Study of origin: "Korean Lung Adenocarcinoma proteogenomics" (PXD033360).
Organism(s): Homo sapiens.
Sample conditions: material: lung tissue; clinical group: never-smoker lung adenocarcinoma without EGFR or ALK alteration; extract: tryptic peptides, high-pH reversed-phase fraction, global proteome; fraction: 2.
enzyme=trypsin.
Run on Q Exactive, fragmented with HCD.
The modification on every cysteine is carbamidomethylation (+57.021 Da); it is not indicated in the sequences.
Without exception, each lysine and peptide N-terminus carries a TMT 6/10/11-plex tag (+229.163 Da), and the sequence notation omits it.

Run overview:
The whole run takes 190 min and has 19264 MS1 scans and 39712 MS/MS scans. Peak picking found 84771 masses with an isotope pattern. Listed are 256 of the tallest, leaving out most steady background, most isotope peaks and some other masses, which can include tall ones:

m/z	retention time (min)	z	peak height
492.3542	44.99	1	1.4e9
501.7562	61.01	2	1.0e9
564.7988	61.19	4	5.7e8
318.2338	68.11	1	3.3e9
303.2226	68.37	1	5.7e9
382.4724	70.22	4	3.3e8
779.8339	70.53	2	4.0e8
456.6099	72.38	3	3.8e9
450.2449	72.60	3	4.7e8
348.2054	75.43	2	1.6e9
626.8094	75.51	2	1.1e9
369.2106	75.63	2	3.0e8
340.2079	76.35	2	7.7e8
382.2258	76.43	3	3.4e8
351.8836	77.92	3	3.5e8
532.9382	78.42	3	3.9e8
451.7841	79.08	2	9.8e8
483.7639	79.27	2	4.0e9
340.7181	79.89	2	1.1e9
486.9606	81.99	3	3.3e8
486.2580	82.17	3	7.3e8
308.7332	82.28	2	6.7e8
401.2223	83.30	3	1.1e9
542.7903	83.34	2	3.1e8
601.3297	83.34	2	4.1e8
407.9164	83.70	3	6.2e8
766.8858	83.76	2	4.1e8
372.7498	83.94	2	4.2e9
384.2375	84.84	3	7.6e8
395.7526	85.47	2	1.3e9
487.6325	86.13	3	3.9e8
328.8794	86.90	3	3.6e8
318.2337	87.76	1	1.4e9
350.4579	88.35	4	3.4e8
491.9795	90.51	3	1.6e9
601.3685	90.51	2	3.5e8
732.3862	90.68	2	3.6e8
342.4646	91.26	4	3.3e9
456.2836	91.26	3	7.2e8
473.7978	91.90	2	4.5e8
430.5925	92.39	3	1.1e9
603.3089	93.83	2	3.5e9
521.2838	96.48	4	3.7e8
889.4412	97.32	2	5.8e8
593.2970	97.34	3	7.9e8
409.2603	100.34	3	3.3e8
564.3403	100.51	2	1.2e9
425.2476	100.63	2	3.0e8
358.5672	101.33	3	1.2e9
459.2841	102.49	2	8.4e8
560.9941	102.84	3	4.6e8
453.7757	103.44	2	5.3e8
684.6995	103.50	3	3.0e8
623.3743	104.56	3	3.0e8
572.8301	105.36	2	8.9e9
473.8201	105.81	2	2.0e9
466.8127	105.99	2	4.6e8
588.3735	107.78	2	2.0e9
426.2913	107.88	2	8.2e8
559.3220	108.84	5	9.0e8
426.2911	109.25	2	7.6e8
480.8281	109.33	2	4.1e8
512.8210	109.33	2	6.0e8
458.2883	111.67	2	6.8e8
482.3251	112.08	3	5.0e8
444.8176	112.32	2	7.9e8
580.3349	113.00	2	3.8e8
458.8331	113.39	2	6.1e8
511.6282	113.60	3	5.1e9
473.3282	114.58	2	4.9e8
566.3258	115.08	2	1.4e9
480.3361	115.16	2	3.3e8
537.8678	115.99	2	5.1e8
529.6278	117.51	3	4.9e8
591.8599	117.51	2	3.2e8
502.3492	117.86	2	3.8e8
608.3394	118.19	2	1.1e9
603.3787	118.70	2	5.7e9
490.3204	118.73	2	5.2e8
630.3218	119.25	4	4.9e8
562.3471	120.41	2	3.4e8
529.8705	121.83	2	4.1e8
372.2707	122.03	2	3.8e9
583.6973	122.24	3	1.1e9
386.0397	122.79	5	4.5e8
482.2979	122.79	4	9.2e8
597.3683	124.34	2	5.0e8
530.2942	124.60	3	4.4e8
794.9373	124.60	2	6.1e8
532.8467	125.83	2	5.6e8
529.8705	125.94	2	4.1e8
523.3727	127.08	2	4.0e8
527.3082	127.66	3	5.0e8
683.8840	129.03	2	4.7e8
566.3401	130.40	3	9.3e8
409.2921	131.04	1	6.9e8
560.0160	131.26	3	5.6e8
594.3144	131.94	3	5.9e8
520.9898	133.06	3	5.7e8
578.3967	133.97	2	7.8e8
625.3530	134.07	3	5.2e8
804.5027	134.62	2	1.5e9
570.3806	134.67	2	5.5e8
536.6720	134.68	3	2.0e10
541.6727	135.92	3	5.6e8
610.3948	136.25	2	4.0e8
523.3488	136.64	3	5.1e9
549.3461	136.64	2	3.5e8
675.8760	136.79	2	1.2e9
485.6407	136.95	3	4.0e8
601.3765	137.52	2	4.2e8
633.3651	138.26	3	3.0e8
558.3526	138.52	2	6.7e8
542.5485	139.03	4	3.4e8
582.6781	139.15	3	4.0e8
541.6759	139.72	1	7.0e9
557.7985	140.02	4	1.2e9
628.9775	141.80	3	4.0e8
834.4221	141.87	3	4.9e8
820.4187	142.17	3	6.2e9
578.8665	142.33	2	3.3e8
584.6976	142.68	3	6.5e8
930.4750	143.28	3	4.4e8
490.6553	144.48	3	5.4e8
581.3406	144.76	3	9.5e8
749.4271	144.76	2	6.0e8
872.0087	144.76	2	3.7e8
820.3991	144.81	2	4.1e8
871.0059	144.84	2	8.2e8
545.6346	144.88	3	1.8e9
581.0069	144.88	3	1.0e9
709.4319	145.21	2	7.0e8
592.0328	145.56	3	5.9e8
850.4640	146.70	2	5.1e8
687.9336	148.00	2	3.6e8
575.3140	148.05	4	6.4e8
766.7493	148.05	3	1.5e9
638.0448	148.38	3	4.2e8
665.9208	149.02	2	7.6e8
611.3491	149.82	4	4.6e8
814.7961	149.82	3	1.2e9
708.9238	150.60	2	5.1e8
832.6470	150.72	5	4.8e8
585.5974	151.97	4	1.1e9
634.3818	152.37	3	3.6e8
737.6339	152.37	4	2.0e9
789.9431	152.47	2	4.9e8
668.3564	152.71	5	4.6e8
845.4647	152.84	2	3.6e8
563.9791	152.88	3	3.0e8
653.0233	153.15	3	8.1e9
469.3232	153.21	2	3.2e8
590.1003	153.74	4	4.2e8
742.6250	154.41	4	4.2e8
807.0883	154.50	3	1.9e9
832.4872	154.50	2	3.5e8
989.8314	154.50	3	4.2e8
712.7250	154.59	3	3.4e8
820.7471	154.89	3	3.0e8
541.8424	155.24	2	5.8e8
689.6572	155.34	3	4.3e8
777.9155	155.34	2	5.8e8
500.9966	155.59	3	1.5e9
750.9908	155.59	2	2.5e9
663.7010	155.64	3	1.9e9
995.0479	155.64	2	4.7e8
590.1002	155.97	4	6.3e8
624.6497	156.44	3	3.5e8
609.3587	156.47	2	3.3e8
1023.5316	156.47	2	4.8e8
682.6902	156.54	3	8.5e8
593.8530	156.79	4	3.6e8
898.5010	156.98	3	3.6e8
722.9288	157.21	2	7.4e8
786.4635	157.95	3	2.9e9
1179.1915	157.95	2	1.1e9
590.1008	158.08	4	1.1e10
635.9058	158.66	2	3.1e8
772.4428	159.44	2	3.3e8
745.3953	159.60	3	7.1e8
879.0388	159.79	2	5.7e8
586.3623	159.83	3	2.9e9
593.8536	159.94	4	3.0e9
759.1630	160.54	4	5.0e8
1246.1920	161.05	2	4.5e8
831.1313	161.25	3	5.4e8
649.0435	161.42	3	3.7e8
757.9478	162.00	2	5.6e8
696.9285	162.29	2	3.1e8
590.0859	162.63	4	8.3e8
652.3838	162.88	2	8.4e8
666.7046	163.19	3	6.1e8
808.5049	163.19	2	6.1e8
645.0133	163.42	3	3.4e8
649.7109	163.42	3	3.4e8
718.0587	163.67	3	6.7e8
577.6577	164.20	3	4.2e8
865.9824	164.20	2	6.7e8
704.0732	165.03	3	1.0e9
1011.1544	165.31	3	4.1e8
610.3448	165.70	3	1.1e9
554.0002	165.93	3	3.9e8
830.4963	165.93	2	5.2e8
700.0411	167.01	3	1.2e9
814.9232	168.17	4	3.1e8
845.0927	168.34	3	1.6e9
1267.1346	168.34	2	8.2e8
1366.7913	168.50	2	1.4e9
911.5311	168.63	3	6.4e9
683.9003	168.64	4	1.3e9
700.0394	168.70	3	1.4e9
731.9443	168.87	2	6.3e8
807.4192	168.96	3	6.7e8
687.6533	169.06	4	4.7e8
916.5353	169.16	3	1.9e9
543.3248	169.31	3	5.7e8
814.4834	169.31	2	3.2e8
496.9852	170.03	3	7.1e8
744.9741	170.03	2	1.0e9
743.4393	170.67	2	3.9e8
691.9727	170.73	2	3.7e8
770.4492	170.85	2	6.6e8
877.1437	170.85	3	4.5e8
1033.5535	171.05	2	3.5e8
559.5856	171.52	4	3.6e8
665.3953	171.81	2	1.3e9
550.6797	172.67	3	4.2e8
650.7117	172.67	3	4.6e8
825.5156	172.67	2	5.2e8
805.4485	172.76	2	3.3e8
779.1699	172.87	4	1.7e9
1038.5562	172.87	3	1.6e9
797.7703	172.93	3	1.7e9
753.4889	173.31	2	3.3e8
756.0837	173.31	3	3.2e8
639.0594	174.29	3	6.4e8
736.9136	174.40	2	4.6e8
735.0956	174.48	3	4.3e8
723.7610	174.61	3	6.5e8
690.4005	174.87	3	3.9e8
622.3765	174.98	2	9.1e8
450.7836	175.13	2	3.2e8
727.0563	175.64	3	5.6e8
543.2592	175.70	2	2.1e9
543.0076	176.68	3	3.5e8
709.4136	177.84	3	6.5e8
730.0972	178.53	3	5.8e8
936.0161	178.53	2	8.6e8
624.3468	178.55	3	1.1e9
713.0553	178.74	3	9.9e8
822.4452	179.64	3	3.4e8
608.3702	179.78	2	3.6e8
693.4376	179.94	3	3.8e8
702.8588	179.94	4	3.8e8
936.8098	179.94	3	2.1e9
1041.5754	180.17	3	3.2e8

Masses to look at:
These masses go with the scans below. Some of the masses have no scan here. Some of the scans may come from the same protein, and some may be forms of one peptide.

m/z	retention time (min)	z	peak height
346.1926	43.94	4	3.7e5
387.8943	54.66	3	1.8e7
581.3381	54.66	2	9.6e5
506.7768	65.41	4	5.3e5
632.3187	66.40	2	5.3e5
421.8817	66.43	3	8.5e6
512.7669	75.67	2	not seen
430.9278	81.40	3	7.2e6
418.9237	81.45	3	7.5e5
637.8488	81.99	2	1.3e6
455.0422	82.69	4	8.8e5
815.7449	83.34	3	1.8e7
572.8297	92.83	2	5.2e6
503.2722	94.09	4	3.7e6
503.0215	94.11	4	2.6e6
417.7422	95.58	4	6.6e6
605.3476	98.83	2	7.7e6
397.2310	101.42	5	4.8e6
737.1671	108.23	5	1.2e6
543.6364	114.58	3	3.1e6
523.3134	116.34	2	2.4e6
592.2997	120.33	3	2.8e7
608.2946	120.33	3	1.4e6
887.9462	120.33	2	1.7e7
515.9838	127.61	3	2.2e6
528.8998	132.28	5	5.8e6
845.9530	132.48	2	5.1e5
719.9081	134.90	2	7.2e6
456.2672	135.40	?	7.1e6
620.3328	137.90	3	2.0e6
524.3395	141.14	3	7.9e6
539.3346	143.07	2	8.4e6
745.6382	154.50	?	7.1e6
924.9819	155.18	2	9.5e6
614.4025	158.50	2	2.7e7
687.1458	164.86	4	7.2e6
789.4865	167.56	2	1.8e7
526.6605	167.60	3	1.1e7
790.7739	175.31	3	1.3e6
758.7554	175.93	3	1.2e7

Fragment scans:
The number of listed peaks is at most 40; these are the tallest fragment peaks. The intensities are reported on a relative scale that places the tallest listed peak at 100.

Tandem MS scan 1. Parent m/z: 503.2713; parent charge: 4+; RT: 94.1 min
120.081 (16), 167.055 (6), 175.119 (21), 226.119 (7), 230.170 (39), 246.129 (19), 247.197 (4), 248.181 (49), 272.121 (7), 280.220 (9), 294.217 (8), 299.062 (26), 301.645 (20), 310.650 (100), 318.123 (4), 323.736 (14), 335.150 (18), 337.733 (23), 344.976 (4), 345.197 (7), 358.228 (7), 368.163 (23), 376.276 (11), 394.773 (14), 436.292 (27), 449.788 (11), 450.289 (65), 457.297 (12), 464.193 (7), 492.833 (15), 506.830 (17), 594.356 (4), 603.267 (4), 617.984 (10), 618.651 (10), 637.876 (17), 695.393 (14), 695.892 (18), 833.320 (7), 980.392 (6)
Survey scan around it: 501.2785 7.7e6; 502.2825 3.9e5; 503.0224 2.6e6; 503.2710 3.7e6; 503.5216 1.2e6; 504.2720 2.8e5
ID: KSPQIFDDERCR with an M+1 precursor
Confidence: 0.99
Labelled peaks: 175.119: y1 +R, 335.150: y2 +C, 246.129: y3^2+ +R, 310.650: y4^2+ +E, 368.163: y5^2+ +D, 294.217: b1^2+ +K, 337.733: b2^2+ +S, 450.289: b4^2+ +PQ, 506.830: b5^2+ +I, 637.876: b7^2+ +FD, 695.393: b8^2+ +D, 318.123: y2-NH3, 603.267: y4-NH3, 301.645: y4-H2O^2+, 833.320: y6-NH3, 980.392: y7-NH3, 226.119: internal PQ, 120.081: imm F, 230.170: whole tag, 695.892: b8^2+ iso1

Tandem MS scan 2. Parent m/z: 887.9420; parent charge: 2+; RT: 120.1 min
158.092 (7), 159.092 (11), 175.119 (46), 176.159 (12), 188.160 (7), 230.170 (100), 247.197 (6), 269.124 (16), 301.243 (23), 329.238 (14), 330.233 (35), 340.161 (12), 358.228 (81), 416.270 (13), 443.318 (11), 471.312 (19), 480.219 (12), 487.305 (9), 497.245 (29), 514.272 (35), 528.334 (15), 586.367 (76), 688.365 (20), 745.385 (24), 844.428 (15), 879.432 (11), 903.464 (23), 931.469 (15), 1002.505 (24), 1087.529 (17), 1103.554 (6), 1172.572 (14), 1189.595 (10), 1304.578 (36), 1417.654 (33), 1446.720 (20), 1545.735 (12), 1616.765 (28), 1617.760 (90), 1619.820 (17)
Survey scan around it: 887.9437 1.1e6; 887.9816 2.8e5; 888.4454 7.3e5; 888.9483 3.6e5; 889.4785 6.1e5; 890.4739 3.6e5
ID: QLGCGWATSAPGNAR
Confidence: 0.99
Labelled peaks: 175.119: y1 +R, 514.272: y5, 844.428: y9, 1087.529: y11 +GW, 1304.578: y13 +GC, 1417.654: y14 +L, 358.228: b1 +Q, 471.312: b2 +L, 528.334: b3 +G, 688.365: b4 +C, 745.385: b5 +G, 931.469: b6 +W, 1002.505: b7 +A, 1103.554: b8 +T, 158.092: y1-NH3, 497.245: y5-NH3, 1172.572: b9-H2O, 330.233: a1, 443.318: a2, 903.464: a6, 879.432: precursor-NH3^2+, 269.124: internal PGN, 340.161: internal APGN, 159.092: imm W, 230.170: whole tag

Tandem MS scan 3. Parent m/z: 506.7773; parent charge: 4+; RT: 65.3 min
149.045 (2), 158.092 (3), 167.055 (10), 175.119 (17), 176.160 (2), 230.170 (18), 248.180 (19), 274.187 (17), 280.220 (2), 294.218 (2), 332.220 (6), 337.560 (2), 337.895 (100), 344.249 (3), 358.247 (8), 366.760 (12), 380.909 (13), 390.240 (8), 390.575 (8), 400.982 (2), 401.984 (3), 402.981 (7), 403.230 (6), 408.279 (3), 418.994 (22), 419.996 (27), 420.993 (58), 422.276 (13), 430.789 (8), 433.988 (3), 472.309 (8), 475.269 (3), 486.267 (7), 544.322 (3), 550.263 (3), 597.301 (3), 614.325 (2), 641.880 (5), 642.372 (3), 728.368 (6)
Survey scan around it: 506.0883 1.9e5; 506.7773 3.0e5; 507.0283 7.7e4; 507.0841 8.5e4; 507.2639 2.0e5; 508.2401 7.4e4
ID: KQQMLEWEM[Oxidation]AVR with an M+1 precursor
Confidence: 0.25
Other contenders: KQQM[Oxidation]LEWEMAVR with an M+1 precursor (confidence 0.15); something unlisted (confidence 0.60)
Labelled peaks (top candidate): 175.119: y1 +R, 274.187: y2 +V, 294.218: b1^2+ +K, 358.247: b2^2+ +Q, 422.276: b3^2+ +Q, 158.092: y1-NH3, 230.170: whole tag

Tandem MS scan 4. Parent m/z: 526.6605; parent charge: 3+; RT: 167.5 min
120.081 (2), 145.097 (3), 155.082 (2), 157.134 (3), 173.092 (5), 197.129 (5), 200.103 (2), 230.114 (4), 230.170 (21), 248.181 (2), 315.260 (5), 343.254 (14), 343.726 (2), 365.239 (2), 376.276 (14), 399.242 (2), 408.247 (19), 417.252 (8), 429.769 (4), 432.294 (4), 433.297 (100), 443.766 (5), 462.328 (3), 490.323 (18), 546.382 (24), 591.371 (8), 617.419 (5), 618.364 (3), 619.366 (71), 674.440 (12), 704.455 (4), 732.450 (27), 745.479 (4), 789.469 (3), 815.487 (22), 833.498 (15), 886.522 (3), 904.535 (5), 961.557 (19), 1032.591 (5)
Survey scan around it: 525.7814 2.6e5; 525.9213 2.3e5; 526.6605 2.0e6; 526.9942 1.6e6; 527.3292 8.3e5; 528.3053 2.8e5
ID: LFEITAGALGK
Confidence: 0.99
Labelled peaks: 376.276: y1 +K, 433.297: y2 +G, 546.382: y3 +L, 617.419: y4 +A, 674.440: y5 +G, 745.479: y6 +A, 618.364: y10^2+, 343.254: b1 +L, 490.323: b2 +F, 619.366: b3 +E, 732.450: b4 +I, 833.498: b5 +T, 904.535: b6 +A, 961.557: b7 +G, 1032.591: b8 +A, 815.487: b5-H2O, 886.522: b6-H2O, 315.260: a1, 462.328: a2, 591.371: a3, 704.455: a4, 145.097: internal TA-CO, 155.082: internal TA-H2O, 173.092: internal TA, 200.103: internal AGA, 230.114: internal TAG, 120.081: imm F, 230.170: whole tag

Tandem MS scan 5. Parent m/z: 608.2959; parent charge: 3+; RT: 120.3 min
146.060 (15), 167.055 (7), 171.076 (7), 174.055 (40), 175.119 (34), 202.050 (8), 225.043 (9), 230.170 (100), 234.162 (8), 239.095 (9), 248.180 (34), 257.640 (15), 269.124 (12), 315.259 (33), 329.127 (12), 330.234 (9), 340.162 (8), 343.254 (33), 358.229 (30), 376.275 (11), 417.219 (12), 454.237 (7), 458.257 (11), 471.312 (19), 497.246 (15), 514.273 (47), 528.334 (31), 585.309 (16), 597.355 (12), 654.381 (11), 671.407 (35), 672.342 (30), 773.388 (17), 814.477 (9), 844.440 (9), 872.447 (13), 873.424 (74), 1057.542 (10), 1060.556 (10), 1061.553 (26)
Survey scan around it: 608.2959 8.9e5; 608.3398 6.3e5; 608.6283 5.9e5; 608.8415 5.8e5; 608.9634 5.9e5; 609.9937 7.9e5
ID: QLGCGWAM[Oxidation]SAPGNAR with an M+2 precursor
Confidence: 0.95
Labelled peaks: 175.119: y1 +R, 417.219: y4 +GNA, 514.273: y5 +P, 257.640: y5^2+, 585.309: y6 +A, 672.342: y7 +S, 358.229: b1 +Q, 471.312: b2 +L, 528.334: b3 +G, 497.246: y5-NH3, 330.234: a1, 269.124: internal PGN, 340.162: internal APGN, 230.170: whole tag

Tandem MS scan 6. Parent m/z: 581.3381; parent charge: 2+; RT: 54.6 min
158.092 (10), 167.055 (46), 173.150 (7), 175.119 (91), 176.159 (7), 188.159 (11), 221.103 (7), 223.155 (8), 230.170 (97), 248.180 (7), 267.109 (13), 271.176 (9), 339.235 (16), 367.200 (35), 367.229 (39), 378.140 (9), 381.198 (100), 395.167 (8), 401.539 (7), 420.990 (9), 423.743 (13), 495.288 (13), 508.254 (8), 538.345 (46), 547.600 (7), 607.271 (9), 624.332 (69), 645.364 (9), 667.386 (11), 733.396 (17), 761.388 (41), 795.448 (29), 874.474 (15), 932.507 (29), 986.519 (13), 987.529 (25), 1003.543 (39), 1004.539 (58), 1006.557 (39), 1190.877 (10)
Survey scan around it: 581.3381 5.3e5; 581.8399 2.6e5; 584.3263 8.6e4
ID: HQEHILR
Confidence: 0.99
Labelled peaks: 175.119: y1 +R, 538.345: y4 +HIL, 667.386: y5 +E, 795.448: y6 +Q, 367.229: b1 +H, 495.288: b2 +Q, 624.332: b3 +E, 761.388: b4 +H, 381.198: b4^2+, 874.474: b5 +I, 158.092: y1-NH3, 271.176: y2-NH3, 339.235: a1, 733.396: a4, 267.109: internal EH, 395.167: internal QEH, 508.254: internal QEHI, 230.170: whole tag

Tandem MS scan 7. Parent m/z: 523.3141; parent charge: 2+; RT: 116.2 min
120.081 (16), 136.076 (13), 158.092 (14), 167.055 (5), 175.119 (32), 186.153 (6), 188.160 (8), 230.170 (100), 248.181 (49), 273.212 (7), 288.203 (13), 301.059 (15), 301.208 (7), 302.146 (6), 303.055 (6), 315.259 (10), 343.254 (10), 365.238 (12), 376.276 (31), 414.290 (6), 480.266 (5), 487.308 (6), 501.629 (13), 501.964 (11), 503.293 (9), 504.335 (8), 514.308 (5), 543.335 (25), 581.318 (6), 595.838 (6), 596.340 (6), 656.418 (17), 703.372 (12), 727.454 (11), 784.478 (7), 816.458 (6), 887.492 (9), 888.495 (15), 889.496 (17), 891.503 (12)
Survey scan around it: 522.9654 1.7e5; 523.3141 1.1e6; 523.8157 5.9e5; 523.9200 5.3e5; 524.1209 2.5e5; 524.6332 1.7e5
ID: LAELAGSR
Confidence: 0.99
Labelled peaks: 175.119: y1 +R, 503.293: y5, 703.372: y7 +AE, 343.254: b1 +L, 414.290: b2 +A, 543.335: b3 +E, 656.418: b4 +L, 727.454: b5 +A, 784.478: b6 +G, 158.092: y1-NH3, 302.146: y3-NH3, 315.259: a1, 514.308: precursor-H2O^2+, 230.170: whole tag

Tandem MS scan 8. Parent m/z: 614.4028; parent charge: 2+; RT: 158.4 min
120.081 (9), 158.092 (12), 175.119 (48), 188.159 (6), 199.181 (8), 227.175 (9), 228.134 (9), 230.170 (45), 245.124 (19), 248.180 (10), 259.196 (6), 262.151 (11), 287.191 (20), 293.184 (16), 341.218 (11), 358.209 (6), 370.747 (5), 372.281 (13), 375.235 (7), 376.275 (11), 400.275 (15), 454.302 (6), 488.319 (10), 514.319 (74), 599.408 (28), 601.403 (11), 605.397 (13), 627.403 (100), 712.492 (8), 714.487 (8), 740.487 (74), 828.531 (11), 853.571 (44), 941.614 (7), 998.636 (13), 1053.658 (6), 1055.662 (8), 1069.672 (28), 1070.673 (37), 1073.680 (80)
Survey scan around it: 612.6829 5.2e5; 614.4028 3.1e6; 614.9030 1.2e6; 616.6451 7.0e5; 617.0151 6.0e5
ID: GLNIILISR
Confidence: 0.99
Labelled peaks: 175.119: y1 +R, 262.151: y2 +S, 375.235: y3 +I, 488.319: y4 +L, 601.403: y5 +I, 714.487: y6 +I, 828.531: y7 +N, 941.614: y8 +L, 287.191: b1 +G, 400.275: b2 +L, 514.319: b3 +N, 627.403: b4 +I, 740.487: b5 +I, 853.571: b6 +L, 158.092: y1-NH3, 245.124: y2-NH3, 358.209: y3-NH3, 259.196: a1, 372.281: a2, 599.408: a4, 712.492: a5, 605.397: precursor-H2O^2+, 199.181: internal II-CO, 227.175: internal II, 228.134: internal LN, 341.218: internal LNI, 454.302: internal LNII, 230.170: whole tag

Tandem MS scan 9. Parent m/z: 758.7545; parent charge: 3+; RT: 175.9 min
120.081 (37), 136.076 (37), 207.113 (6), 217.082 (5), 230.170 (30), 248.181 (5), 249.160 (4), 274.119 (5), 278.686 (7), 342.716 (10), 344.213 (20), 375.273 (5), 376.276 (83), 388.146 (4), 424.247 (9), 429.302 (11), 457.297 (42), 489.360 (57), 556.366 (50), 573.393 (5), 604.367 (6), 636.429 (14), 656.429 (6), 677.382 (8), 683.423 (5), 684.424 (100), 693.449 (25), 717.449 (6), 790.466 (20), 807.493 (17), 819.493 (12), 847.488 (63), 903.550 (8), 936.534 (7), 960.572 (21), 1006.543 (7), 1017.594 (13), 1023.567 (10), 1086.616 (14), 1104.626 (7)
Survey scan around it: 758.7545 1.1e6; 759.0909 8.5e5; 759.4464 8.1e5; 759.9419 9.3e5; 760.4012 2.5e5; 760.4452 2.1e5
ID: NIVQYLGSFSENGFIK
Confidence: 0.99
Labelled peaks: 376.276: y1 +K, 489.360: y2 +I, 636.429: y3 +F, 693.449: y4 +G, 807.493: y5 +N, 936.534: y6 +E, 1023.567: y7 +S, 344.213: b1 +N, 457.297: b2 +I, 556.366: b3 +V, 684.424: b4 +Q, 847.488: b5 +Y, 960.572: b6 +L, 1017.594: b7 +G, 1104.626: b8 +S, 790.466: y5-NH3, 1006.543: y7-NH3, 1086.616: b8-H2O, 429.302: a2, 656.429: a4, 819.493: a5, 217.082: internal SE, 388.146: internal SENG, 120.081: imm F, 136.076: imm Y, 230.170: whole tag

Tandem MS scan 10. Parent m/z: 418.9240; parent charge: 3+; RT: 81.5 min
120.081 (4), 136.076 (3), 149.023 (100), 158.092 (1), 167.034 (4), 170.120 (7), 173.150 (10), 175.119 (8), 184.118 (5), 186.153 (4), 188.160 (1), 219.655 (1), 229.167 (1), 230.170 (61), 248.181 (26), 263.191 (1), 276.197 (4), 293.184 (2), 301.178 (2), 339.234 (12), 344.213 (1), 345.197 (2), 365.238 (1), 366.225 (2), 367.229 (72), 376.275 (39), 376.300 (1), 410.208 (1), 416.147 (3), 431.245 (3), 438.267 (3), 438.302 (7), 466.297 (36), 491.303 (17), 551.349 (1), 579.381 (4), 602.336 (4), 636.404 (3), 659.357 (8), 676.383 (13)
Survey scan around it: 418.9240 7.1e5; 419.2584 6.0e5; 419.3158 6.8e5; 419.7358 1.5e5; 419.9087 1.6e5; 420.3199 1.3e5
ID: HVLGQDK
Confidence: 0.99
Labelled peaks: 376.275: y1 +K, 491.303: y2 +D, 676.383: y4 +GQ, 367.229: b1 +H, 184.118: b1^2+, 466.297: b2 +V, 579.381: b3 +L, 636.404: b4 +G, 602.336: y3-NH3, 301.178: y3-H2O^2+, 659.357: y4-NH3, 431.245: b6-H2O^2+, 339.234: a1, 438.302: a2, 230.170: whole tag

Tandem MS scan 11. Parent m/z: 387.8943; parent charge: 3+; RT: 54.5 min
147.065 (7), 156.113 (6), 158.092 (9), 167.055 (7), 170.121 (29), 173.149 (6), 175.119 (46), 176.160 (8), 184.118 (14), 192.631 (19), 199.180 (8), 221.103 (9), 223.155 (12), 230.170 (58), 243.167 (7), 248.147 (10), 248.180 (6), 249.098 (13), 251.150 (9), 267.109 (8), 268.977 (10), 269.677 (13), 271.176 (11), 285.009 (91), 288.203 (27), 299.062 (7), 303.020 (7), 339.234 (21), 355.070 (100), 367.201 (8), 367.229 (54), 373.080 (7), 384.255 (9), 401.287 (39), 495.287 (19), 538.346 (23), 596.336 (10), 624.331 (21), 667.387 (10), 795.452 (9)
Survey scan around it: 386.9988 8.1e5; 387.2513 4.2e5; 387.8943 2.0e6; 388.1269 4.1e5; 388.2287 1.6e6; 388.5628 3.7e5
Same neutral mass as scan 6, in a different charge state and at about the same time. Recurring here: scan 6's b1, b2, b3, y1, y4, y5 and y6.
ID: HQEHILR
Confidence: 0.99
Labelled peaks: 175.119: y1 +R, 288.203: y2 +L, 401.287: y3 +I, 538.346: y4 +H, 269.677: y4^2+, 667.387: y5 +E, 795.452: y6 +Q, 367.229: b1 +H, 184.118: b1^2+, 495.287: b2 +Q, 248.147: b2^2+, 624.331: b3 +E, 158.092: y1-NH3, 271.176: y2-NH3, 192.631: y3-NH3^2+, 339.234: a1, 596.336: a3, 223.155: internal HI-CO, 249.098: internal EH-H2O, 251.150: internal HI, 267.109: internal EH, 230.170: whole tag

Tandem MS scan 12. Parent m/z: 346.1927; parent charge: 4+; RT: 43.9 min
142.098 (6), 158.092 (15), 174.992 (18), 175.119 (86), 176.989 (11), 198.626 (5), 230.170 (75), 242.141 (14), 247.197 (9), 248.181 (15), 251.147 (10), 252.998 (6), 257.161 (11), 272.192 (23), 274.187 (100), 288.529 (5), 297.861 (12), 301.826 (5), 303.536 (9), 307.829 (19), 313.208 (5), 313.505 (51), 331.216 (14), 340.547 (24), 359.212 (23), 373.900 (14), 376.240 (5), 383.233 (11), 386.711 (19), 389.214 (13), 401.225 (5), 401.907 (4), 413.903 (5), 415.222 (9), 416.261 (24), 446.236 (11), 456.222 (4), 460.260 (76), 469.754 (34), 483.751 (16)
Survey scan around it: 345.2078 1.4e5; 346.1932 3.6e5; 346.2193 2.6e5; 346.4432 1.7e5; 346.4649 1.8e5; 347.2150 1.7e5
ID: EQERGHAAVR
Confidence: 0.99
Labelled peaks: 175.119: y1 +R, 274.187: y2 +V, 416.261: y4 +AA, 359.212: b1 +E, 386.711: b4^2+ +QER, 415.222: b5^2+ +G, 483.751: b6^2+ +H, 158.092: y1-NH3, 257.161: y2-NH3, 331.216: a1, 230.170: whole tag

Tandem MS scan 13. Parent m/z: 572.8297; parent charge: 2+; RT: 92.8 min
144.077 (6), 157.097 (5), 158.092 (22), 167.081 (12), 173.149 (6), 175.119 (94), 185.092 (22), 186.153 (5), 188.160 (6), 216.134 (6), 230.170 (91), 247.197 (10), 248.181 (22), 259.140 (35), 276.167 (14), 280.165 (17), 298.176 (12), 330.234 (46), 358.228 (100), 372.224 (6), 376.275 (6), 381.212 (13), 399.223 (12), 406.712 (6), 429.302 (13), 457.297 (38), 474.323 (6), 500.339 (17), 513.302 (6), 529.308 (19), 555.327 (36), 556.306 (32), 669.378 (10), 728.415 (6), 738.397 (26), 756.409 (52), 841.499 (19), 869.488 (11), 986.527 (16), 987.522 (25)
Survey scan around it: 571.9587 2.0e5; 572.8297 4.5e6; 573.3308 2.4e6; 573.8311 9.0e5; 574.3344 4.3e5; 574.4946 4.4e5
ID: QVDPSITR
Confidence: 0.95
Labelled peaks: 175.119: y1 +R, 276.167: y2 +T, 358.228: b1 +Q, 457.297: b2 +V, 669.378: b4 +DP, 756.409: b5 +S, 869.488: b6 +I, 158.092: y1-NH3, 259.140: y2-NH3, 372.224: y3-NH3, 555.327: y5-H2O, 556.306: y5-NH3, 738.397: b5-H2O, 330.234: a1, 429.302: a2, 728.415: a5, 841.499: a6, 157.097: internal PS-CO, 167.081: internal PS-H2O, 185.092: internal PS, 280.165: internal PSI-H2O, 298.176: internal PSI, 399.223: internal PSIT, 230.170: whole tag

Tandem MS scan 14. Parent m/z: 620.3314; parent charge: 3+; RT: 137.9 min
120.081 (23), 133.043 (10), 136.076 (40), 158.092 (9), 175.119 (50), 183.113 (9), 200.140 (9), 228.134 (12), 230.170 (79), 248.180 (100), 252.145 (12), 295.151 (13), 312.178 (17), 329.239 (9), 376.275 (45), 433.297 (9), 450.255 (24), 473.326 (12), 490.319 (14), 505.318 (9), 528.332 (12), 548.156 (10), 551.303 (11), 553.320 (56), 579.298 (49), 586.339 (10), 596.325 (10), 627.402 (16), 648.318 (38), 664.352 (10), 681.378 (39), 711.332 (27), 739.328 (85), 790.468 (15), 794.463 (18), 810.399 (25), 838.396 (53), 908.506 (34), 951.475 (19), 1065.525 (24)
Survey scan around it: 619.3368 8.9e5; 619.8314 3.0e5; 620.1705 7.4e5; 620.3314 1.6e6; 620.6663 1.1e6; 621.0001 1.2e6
ID: GYECVLNIQGAIHR
Confidence: 0.99
Labelled peaks: 175.119: y1 +R, 312.178: y2 +H, 553.320: y5 +GAI, 681.378: y6 +Q, 794.463: y7 +I, 908.506: y8 +N, 450.255: b2 +GY, 579.298: b3 +E, 739.328: b4 +C, 838.396: b5 +V, 951.475: b6 +L, 1065.525: b7 +N, 158.092: y1-NH3, 295.151: y2-NH3, 664.352: y6-NH3, 551.303: a3, 711.332: a4, 810.399: a5, 200.140: internal LN-CO, 228.134: internal LN, 133.043: imm C(cam), 136.076: imm Y, 230.170: whole tag

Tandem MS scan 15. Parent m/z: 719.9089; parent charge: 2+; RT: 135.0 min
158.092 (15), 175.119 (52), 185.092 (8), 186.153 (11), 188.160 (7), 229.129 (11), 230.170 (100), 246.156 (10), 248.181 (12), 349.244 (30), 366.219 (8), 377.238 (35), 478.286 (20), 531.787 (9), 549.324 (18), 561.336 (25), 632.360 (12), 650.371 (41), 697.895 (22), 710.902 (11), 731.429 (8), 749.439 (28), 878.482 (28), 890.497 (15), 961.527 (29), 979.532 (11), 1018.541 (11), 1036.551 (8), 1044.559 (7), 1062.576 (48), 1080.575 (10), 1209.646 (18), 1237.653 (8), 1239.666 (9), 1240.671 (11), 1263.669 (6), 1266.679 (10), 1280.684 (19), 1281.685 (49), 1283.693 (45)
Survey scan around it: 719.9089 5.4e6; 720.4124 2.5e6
ID: FTATVETTIAR
Confidence: 0.99
Labelled peaks: 175.119: y1 +R, 246.156: y2 +A, 561.336: y5 +TTI, 890.497: y8 +TVE, 961.527: y9 +A, 1062.576: y10 +T, 377.238: b1 +F, 478.286: b2 +T, 549.324: b3 +A, 650.371: b4 +T, 749.439: b5 +V, 878.482: b6 +E, 979.532: b7 +T, 1080.575: b8 +T, 158.092: y1-NH3, 229.129: y2-NH3, 1044.559: y10-H2O, 632.360: b4-H2O, 731.429: b5-H2O, 349.244: a1, 710.902: precursor-H2O^2+, 230.170: whole tag

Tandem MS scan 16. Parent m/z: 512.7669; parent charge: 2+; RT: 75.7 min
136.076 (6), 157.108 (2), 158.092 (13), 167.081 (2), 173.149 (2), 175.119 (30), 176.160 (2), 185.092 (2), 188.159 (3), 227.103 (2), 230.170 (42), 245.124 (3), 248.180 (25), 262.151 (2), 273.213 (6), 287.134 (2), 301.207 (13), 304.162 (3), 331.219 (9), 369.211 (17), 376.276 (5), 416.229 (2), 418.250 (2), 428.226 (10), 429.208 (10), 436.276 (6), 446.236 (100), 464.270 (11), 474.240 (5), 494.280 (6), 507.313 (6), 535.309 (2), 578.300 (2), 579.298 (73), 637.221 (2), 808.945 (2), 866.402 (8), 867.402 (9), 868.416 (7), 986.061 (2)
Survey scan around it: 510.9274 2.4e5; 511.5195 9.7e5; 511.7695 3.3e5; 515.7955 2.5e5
ID: AYDPSSR
Confidence: 0.90
Labelled peaks: 175.119: y1 +R, 262.151: y2 +S, 446.236: y4 +PS, 301.207: b1 +A, 464.270: b2 +Y, 579.298: b3 +D, 157.108: y1-H2O, 158.092: y1-NH3, 245.124: y2-NH3, 428.226: y4-H2O, 429.208: y4-NH3, 273.213: a1, 436.276: a2, 167.081: internal PS-H2O, 185.092: internal PS, 136.076: imm Y, 230.170: whole tag

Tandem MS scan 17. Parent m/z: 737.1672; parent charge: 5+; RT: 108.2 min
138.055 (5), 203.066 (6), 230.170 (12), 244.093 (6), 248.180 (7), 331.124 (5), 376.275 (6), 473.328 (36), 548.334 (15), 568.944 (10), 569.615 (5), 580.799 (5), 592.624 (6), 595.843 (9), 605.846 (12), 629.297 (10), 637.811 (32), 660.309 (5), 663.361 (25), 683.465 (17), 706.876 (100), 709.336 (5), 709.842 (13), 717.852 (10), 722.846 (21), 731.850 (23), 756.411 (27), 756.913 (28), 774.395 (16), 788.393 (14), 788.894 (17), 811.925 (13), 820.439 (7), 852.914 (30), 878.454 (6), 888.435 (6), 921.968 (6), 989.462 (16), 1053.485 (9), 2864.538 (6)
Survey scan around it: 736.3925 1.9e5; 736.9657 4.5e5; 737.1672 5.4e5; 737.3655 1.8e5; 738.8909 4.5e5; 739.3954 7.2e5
ID: RTREEEEDSTIEASDQVSDDTVEM[Oxidation]PLPK with an M+1 precursor
Confidence: 0.90
Labelled peaks: 376.275: y1 +K, 473.328: y2 +P, 683.465: y4 +PL, 637.811: b8^2+, 731.850: b10^2+ +ST, 788.393: b11^2+ +I, 852.914: b12^2+ +E, 568.944: b12^3+, 888.435: b13^2+ +A, 592.624: b13^3+, 989.462: b15^2+ +SD, 1053.485: b16^2+ +Q, 629.297: b8-NH3^2+, 722.846: b10-H2O^2+, 331.124: internal SDQ, 230.170: whole tag, 788.894: b11^2+ iso1

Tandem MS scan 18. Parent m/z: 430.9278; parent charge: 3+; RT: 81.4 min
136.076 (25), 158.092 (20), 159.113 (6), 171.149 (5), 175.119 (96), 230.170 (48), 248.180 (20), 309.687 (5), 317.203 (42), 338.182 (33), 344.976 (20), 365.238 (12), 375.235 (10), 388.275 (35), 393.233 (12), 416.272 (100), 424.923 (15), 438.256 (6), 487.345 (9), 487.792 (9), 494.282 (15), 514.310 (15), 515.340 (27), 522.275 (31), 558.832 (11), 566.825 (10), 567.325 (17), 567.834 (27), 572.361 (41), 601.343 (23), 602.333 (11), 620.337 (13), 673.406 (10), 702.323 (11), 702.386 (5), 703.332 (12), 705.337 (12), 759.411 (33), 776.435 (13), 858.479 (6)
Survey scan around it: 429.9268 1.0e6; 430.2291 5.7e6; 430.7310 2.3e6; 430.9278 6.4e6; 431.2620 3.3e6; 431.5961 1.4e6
ID: SVVGTSSLRR
Confidence: 0.99
Labelled peaks: 175.119: y1 +R, 309.687: y5^2+, 776.435: y7 +GT, 438.256: y8^2+ +V, 487.792: y9^2+ +V, 317.203: b1 +S, 416.272: b2 +V, 515.340: b3 +V, 572.361: b4 +G, 673.406: b5 +T, 558.832: b9^2+, 158.092: y1-NH3, 514.310: y4-NH3, 601.343: y5-NH3, 702.386: y6-NH3, 759.411: y7-NH3, 858.479: y8-NH3, 388.275: a2, 487.345: a3, 424.923: precursor-H2O^3+, 230.170: whole tag

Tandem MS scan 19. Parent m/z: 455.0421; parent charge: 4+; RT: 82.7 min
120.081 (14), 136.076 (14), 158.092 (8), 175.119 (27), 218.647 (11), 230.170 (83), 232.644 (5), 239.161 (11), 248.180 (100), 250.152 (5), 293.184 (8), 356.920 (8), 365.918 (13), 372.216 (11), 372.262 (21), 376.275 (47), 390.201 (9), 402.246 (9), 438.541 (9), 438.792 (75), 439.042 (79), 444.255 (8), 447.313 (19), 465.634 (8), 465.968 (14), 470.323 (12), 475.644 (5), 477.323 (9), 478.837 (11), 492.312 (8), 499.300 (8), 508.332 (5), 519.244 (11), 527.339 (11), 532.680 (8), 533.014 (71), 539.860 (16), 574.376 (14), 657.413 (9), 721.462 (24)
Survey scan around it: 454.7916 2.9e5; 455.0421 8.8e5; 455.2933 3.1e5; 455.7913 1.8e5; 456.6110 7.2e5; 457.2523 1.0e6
ID: VKGPVRM[Oxidation]PTK with an M+1 precursor
Confidence: 0.95
Labelled peaks: 376.275: y1 +K, 477.323: y2 +T, 574.376: y3 +P, 372.262: b3^2+ +VKG, 470.323: b5^2+ +PV, 365.918: b6^3+ +R, 657.413: y4-CH4SO, 539.860: b6-NH3^2+, 438.792: precursor-CH4SO^4+, 230.170: whole tag, 439.042: precursor-CH4SO^4+ iso1

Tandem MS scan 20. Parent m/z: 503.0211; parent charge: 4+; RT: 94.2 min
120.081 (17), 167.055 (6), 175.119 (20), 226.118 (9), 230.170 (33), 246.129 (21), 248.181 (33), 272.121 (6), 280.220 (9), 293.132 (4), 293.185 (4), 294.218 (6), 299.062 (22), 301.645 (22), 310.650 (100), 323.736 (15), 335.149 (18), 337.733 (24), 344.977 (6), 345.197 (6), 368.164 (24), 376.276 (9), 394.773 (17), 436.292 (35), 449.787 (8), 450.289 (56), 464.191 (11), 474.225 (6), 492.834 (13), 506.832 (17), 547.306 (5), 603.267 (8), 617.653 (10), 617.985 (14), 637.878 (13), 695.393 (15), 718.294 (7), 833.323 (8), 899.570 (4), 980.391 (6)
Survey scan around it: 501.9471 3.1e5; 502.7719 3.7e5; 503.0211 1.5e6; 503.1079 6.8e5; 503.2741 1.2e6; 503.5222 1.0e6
ID: KSPQIFDDERCR
Confidence: 0.99
Labelled peaks: 175.119: y1 +R, 335.149: y2 +C, 246.129: y3^2+ +R, 310.650: y4^2+ +E, 368.164: y5^2+ +D, 294.218: b1^2+ +K, 337.733: b2^2+ +S, 899.570: b4 +PQ, 450.289: b4^2+, 506.832: b5^2+ +I, 637.878: b7^2+ +FD, 695.393: b8^2+ +D, 474.225: y3-NH3, 603.267: y4-NH3, 301.645: y4-H2O^2+, 718.294: y5-NH3, 833.323: y6-NH3, 980.391: y7-NH3, 226.118: internal PQ, 120.081: imm F, 230.170: whole tag

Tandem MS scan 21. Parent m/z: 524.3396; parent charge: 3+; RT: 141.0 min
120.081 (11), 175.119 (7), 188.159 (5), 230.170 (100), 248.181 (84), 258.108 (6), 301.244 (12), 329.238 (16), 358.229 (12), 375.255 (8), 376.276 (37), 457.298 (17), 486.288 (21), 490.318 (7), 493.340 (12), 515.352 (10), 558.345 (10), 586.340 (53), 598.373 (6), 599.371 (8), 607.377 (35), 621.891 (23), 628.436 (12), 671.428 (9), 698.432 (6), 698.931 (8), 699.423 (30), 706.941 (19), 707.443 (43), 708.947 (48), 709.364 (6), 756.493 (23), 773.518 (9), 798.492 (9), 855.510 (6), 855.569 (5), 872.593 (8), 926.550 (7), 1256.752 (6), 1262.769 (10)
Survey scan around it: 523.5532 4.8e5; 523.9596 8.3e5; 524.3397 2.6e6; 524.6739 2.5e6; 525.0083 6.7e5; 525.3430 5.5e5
ID: VQEIVGALRK
Confidence: 0.99
Labelled peaks: 376.276: y1 +K, 773.518: y5, 872.593: y6 +V, 493.340: y7^2+ +I, 621.891: y9^2+ +QE, 329.238: b1 +V, 457.298: b2 +Q, 586.340: b3 +E, 699.423: b4 +I, 798.492: b5 +V, 855.510: b6 +G, 926.550: b7 +A, 598.373: b9^2+ +LR, 515.352: y2-NH3, 628.436: y3-NH3, 756.493: y5-NH3, 855.569: y6-NH3, 301.244: a1, 558.345: a3, 671.428: a4, 230.170: whole tag

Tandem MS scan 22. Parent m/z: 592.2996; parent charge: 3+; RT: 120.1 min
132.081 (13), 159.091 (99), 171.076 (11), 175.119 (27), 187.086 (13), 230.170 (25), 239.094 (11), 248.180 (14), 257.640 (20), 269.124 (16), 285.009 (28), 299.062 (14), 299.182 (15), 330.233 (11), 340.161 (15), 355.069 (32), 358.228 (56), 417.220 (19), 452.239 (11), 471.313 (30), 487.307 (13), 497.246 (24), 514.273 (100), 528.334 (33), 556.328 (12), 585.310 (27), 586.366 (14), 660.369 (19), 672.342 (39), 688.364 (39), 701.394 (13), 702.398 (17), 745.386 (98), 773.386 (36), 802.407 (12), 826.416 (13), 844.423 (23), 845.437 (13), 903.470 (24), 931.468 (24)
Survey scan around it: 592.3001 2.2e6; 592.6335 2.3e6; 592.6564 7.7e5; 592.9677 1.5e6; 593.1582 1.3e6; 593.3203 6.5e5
Same neutral mass as scan 2, at another charge and at about the same time. Shared peaks include that scan's b2, b3, b4, b5, b6, y1, y5 and y9.
ID: QLGCGWATSAPGNAR
Confidence: 0.99
Labelled peaks: 175.119: y1 +R, 417.220: y4 +GNA, 514.273: y5 +P, 257.640: y5^2+, 585.310: y6 +A, 672.342: y7 +S, 773.386: y8 +T, 844.423: y9 +A, 358.228: b1 +Q, 471.313: b2 +L, 528.334: b3 +G, 688.364: b4 +C, 745.386: b5 +G, 931.468: b6 +W, 497.246: y5-NH3, 826.416: y9-H2O, 330.233: a1, 660.369: a4, 903.470: a6, 269.124: internal PGN, 340.161: internal APGN, 159.091: imm W, 230.170: whole tag

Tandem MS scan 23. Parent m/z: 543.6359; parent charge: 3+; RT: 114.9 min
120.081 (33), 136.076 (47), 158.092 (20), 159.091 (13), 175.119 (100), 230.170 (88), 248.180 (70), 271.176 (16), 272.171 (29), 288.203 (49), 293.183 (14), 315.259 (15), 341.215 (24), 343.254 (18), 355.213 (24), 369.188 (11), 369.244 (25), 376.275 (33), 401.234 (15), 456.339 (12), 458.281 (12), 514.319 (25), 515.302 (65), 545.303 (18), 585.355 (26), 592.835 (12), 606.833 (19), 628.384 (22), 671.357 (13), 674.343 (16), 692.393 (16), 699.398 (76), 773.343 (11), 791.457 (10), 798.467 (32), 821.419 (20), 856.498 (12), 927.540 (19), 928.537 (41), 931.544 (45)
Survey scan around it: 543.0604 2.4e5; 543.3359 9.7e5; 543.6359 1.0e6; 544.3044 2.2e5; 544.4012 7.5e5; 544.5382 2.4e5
ID: RPPEVFEQEIR
Confidence: 0.99
Labelled peaks: 175.119: y1 +R, 288.203: y2 +I, 545.303: y4 +QE, 674.343: y5 +E, 821.419: y6 +F, 355.213: b4^2+, 606.833: b8^2+, 671.357: b9^2+ +E, 158.092: y1-NH3, 271.176: y2-NH3, 692.393: b4-NH3, 791.457: b5-NH3, 120.081: imm F, 230.170: whole tag
Likely interfering peptide: GNLANVIR, 2+, precursor 543.33. Ions: 401.234: b2, 514.319: b3, 585.355: b4, 699.398: b5, 798.467: b6

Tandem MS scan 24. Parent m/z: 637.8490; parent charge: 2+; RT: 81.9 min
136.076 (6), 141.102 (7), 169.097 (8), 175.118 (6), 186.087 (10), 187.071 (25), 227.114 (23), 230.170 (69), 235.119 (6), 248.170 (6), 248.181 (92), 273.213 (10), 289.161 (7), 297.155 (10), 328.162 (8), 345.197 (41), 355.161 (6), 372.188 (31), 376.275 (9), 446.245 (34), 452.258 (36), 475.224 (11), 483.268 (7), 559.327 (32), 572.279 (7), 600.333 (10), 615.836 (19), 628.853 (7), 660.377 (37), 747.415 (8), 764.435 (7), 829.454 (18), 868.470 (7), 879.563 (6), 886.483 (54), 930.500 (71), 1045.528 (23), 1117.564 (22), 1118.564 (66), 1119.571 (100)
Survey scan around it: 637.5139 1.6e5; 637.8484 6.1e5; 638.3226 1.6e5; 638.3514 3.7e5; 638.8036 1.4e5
ID: none found

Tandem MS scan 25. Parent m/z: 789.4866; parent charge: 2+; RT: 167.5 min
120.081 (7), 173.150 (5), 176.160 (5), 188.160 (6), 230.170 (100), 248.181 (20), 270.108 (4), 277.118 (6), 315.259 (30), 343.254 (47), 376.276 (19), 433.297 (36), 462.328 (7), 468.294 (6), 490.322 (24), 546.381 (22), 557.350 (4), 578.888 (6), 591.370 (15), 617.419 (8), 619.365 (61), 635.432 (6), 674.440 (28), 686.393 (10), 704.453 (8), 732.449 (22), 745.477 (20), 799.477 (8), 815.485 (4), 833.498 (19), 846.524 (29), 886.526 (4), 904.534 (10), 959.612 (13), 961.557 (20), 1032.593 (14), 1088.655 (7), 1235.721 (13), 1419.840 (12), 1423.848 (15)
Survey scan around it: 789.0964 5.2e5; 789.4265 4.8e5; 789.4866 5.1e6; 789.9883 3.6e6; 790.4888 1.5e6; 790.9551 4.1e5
The same neutral mass as scan 4, in a different charge state and at about the same time. Shared peaks include that scan's b7, b8, y1, y2, y3, y4, y5 and y6.
ID: LFEITAGALGK
Confidence: 0.99
Labelled peaks: 376.276: y1 +K, 433.297: y2 +G, 546.381: y3 +L, 617.419: y4 +A, 674.440: y5 +G, 745.477: y6 +A, 846.524: y7 +T, 959.612: y8 +I, 1088.655: y9 +E, 1235.721: y10 +F, 343.254: b1 +L, 490.322: b2 +F, 619.365: b3 +E, 732.449: b4 +I, 833.498: b5 +T, 904.534: b6 +A, 961.557: b7 +G, 1032.593: b8 +A, 815.485: b5-H2O, 886.526: b6-H2O, 315.259: a1, 462.328: a2, 591.370: a3, 704.453: a4, 277.118: internal FE, 120.081: imm F, 230.170: whole tag

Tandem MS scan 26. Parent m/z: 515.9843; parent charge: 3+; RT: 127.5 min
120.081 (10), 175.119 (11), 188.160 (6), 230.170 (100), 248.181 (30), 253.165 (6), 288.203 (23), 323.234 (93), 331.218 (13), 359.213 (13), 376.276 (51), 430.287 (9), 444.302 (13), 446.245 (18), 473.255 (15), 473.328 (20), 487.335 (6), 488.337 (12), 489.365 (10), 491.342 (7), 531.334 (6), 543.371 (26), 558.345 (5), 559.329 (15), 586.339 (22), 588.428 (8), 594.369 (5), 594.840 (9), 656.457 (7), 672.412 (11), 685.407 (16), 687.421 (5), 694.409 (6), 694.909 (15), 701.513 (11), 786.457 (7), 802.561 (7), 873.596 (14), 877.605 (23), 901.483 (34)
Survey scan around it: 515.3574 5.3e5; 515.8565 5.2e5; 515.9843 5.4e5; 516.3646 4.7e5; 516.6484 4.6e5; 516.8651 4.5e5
ID: ESILNDIRK
Confidence: 0.99
Labelled peaks: 376.276: y1 +K, 323.234: y3^2+ +IR, 594.369: y8^2+, 359.213: b1 +E, 446.245: b2 +S, 559.329: b3 +I, 672.412: b4 +L, 786.457: b5 +N, 901.483: b6 +D, 331.218: a1, 531.334: a3, 230.170: whole tag

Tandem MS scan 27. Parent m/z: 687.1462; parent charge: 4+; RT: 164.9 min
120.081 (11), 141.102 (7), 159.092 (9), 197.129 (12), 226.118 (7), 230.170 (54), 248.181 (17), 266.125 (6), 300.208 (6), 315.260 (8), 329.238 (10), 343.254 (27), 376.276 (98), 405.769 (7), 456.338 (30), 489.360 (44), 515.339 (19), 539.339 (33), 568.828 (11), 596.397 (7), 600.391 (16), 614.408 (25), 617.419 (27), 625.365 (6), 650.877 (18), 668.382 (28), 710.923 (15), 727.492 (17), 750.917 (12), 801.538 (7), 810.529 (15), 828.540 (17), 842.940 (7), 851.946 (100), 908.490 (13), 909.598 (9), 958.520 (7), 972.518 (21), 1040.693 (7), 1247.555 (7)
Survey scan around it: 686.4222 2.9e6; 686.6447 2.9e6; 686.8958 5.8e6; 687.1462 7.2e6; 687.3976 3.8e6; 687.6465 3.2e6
ID: LLPYAERLDAESDLQLAQIK with an M+1 precursor
Confidence: 0.99
Labelled peaks: 376.276: y1 +K, 489.360: y2 +I, 617.419: y3 +Q, 801.538: y5 +LA, 343.254: b1 +L, 456.338: b2 +L, 650.877: b9^2+, 750.917: b11^2+ +AE, 851.946: b13^2+ +SD, 908.490: b14^2+ +L, 972.518: b15^2+ +Q, 600.391: y3-NH3, 842.940: b13-H2O^2+, 315.260: a1, 230.170: whole tag

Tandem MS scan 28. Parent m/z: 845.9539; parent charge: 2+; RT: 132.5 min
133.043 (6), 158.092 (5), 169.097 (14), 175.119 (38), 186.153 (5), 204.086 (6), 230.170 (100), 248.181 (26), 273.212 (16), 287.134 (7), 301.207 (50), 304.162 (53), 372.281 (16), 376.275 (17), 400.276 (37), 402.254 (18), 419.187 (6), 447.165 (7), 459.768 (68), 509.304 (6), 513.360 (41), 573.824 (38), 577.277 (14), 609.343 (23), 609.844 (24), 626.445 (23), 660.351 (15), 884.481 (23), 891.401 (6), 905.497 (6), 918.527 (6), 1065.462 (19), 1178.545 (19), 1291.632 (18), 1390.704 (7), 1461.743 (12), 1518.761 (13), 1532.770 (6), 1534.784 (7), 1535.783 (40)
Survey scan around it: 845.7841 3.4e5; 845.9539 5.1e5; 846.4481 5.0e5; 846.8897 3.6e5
ID: AVLLSSGQELCER
Confidence: 0.99
Labelled peaks: 175.119: y1 +R, 304.162: y2 +E, 577.277: y4 +LC, 891.401: y7 +GQE, 1065.462: y9 +SS, 1178.545: y10 +L, 1291.632: y11 +L, 1390.704: y12 +V, 301.207: b1 +A, 400.276: b2 +V, 513.360: b3 +L, 626.445: b4 +L, 158.092: y1-NH3, 287.134: y2-NH3, 447.165: y3-NH3, 273.212: a1, 372.281: a2, 133.043: imm C(cam), 230.170: whole tag

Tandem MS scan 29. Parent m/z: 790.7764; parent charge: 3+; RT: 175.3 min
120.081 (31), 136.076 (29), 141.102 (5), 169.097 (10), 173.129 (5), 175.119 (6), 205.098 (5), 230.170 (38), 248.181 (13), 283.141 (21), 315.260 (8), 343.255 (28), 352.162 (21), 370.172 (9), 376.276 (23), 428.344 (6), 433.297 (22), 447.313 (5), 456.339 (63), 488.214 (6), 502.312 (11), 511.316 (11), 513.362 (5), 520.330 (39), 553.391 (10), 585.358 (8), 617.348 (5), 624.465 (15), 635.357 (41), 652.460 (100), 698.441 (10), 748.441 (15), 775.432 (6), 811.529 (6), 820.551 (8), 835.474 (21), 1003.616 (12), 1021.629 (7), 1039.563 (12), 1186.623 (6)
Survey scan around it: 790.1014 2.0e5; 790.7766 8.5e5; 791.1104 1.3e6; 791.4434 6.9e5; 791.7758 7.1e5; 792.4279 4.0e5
ID: LIPVPANSYFGFSIDSGK
Confidence: 0.99
Labelled peaks: 376.276: y1 +K, 433.297: y2 +G, 520.330: y3 +S, 635.357: y4 +D, 748.441: y5 +I, 835.474: y6 +S, 1039.563: y8 +GF, 1186.623: y9 +F, 343.255: b1 +L, 456.339: b2 +I, 553.391: b3 +P, 652.460: b4 +V, 820.551: b6 +PA, 1021.629: b8 +NS, 617.348: y4-H2O, 1003.616: b8-H2O, 315.260: a1, 428.344: a2, 624.465: a4, 141.102: internal PA-CO, 169.097: internal PA, 205.098: internal FG, 283.141: internal PAN, 370.172: internal PANS, 120.081: imm F, 136.076: imm Y, 230.170: whole tag

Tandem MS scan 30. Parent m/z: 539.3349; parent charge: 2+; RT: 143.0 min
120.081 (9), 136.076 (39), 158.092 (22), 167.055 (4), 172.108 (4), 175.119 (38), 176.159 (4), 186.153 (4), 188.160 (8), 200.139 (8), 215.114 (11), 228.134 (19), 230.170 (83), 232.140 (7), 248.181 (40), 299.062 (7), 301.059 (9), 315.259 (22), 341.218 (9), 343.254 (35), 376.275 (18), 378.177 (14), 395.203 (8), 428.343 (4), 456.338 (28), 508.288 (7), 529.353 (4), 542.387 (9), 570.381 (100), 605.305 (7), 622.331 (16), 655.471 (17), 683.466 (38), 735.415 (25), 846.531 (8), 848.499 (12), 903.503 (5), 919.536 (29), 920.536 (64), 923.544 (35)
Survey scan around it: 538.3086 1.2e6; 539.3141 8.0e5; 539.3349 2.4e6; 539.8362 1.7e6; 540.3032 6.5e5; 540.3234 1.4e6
ID: LLNIYGR
Confidence: 0.99
Labelled peaks: 175.119: y1 +R, 232.140: y2 +G, 395.203: y3 +Y, 508.288: y4 +I, 622.331: y5 +N, 735.415: y6 +L, 343.254: b1 +L, 456.338: b2 +L, 570.381: b3 +N, 683.466: b4 +I, 846.531: b5 +Y, 158.092: y1-NH3, 215.114: y2-NH3, 378.177: y3-NH3, 605.305: y5-NH3, 315.259: a1, 428.343: a2, 542.387: a3, 655.471: a4, 200.139: internal LN-CO, 228.134: internal LN, 341.218: internal LNI, 136.076: imm Y, 230.170: whole tag

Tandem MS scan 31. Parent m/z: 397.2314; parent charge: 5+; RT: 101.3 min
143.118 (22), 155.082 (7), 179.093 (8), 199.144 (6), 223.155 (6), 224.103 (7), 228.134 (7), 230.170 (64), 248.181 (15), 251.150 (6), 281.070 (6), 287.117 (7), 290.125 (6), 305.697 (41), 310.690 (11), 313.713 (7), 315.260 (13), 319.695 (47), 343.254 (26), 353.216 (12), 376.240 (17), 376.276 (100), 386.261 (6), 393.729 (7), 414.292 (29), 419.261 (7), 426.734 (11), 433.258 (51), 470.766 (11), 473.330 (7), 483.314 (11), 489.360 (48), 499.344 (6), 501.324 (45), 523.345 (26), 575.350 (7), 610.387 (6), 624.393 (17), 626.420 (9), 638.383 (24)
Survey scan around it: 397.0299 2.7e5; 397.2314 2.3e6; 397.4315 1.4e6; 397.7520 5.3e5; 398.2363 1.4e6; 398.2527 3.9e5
ID: LASHLNLAM[Oxidation]CHLK
Confidence: 0.90
Labelled peaks: 376.276: y1 +K, 489.360: y2 +L, 626.420: y3 +H, 313.713: y3^2+, 393.729: y4^2+ +C, 343.254: b1 +L, 414.292: b2 +A, 501.324: b3 +S, 638.383: b4 +H, 319.695: b4^2+, 376.240: b5^2+ +L, 433.258: b6^2+ +N, 483.314: b3-H2O, 310.690: b4-H2O^2+, 315.260: a1, 473.330: a3, 610.387: a4, 223.155: internal HL-CO, 228.134: internal LN, 251.150: internal HL, 230.170: whole tag

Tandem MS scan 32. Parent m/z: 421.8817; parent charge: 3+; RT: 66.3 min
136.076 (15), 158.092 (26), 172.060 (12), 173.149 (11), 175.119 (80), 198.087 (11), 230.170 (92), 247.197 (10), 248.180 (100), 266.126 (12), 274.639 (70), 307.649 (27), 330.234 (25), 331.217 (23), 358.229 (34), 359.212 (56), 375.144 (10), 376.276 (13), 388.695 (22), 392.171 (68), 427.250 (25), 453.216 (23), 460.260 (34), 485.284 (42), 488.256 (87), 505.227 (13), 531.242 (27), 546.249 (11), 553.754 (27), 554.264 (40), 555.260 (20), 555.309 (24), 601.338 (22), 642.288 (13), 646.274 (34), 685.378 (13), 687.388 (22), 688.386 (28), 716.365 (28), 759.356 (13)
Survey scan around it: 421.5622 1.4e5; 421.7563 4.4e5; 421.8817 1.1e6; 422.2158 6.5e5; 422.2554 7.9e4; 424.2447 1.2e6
ID: EELDRGCR
Confidence: 0.99
Labelled peaks: 175.119: y1 +R, 392.171: y3 +GC, 274.639: y4^2+ +R, 388.695: y6^2+ +LD, 453.216: y7^2+ +E, 359.212: b1 +E, 488.256: b2 +E, 601.338: b3 +L, 716.365: b4 +D, 158.092: y1-NH3, 375.144: y3-NH3, 531.242: y4-NH3, 266.126: y4-NH3^2+, 646.274: y5-NH3, 759.356: y6-NH3, 331.217: a1, 460.260: a2, 230.170: whole tag

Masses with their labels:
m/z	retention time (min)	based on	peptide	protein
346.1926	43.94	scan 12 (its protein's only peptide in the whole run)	EQERGHAAVR	MRPL57 (rests on one peptide)
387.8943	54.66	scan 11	HQEHILR	TRIM28
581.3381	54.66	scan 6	HQEHILR	TRIM28
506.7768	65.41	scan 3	KQQMLEWEM[Oxidation]AVR with an M+1 precursor (only a guess)	SPTBN2, if the peptide is right
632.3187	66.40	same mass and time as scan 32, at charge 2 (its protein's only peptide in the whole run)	EELDRGCR	CDC37 (rests on one peptide)
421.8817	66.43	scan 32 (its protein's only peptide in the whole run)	EELDRGCR	CDC37 (rests on one peptide)
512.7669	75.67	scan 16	AYDPSSR	DMBT1
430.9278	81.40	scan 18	SVVGTSSLRR	HMBS
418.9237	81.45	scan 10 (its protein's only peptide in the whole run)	HVLGQDK	PADI3 (rests on one peptide)
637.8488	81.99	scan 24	unlabelled	-
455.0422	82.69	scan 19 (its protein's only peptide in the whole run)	VKGPVRM[Oxidation]PTK with an M+1 precursor	RPS20 (rests on one peptide)
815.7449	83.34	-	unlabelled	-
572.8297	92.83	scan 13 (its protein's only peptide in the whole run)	QVDPSITR	MEMO1 (rests on one peptide)
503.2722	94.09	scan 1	KSPQIFDDERCR with an M+1 precursor	MYO1D
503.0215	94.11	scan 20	KSPQIFDDERCR	MYO1D
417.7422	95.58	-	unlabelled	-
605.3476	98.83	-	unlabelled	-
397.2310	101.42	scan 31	LASHLNLAM[Oxidation]CHLK	FKBP4
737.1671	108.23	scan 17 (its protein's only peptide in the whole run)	RTREEEEDSTIEASDQVSDDTVEM[Oxidation]PLPK with an M+1 precursor	TPR (rests on one peptide)
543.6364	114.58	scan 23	RPPEVFEQEIR	UBE2O
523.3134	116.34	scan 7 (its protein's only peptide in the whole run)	LAELAGSR	MALT1 (rests on one peptide)
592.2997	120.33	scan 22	QLGCGWATSAPGNAR	DMBT1
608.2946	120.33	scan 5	QLGCGWAM[Oxidation]SAPGNAR with an M+2 precursor	DMBT1
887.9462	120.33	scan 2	QLGCGWATSAPGNAR	DMBT1
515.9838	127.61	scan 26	ESILNDIRK	MAP3K5
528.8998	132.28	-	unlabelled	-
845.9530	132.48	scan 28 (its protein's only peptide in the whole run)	AVLLSSGQELCER	ITGA11 (rests on one peptide)
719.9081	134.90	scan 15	FTATVETTIAR	LIMCH1
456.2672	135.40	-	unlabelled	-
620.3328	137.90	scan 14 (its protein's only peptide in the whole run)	GYECVLNIQGAIHR	PLXNA2 (rests on one peptide)
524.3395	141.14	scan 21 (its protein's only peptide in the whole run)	VQEIVGALRK	NT5C3B (rests on one peptide)
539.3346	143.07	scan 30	LLNIYGR	MYO1D
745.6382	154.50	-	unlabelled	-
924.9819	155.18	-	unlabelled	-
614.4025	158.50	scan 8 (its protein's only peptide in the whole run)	GLNIILISR	HSDL1 (rests on one peptide)
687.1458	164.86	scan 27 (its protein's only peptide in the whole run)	LLPYAERLDAESDLQLAQIK with an M+1 precursor	PSME4 (rests on one peptide)
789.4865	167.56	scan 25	LFEITAGALGK	CHMP3
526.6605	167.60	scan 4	LFEITAGALGK	CHMP3
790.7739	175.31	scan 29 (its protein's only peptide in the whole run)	LIPVPANSYFGFSIDSGK	ITGA7 (or a close relative) (rests on one peptide)
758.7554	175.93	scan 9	NIVQYLGSFSENGFIK	MAP3K5

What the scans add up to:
- Scans 1, 20 and 30: 2 peptides of Unconventional myosin-Id (MYO1D, O94832). These scans cover residues 54-60 and 596-607 of its 1006 residues.
- Scans 2, 5, 16 and 22: 3 peptides of Scavenger receptor cysteine-rich domain-containing protein DMBT1 (DMBT1, Q9UGM3). These scans cover residues 403-417, 1033-1047 and 2367-2373 of its 2413 residues.
- Scans 9 and 26: 2 peptides of Mitogen-activated protein kinase kinase kinase 5 (MAP3K5, Q99683). These scans cover residues 274-282 and 736-751 of its 1374 residues.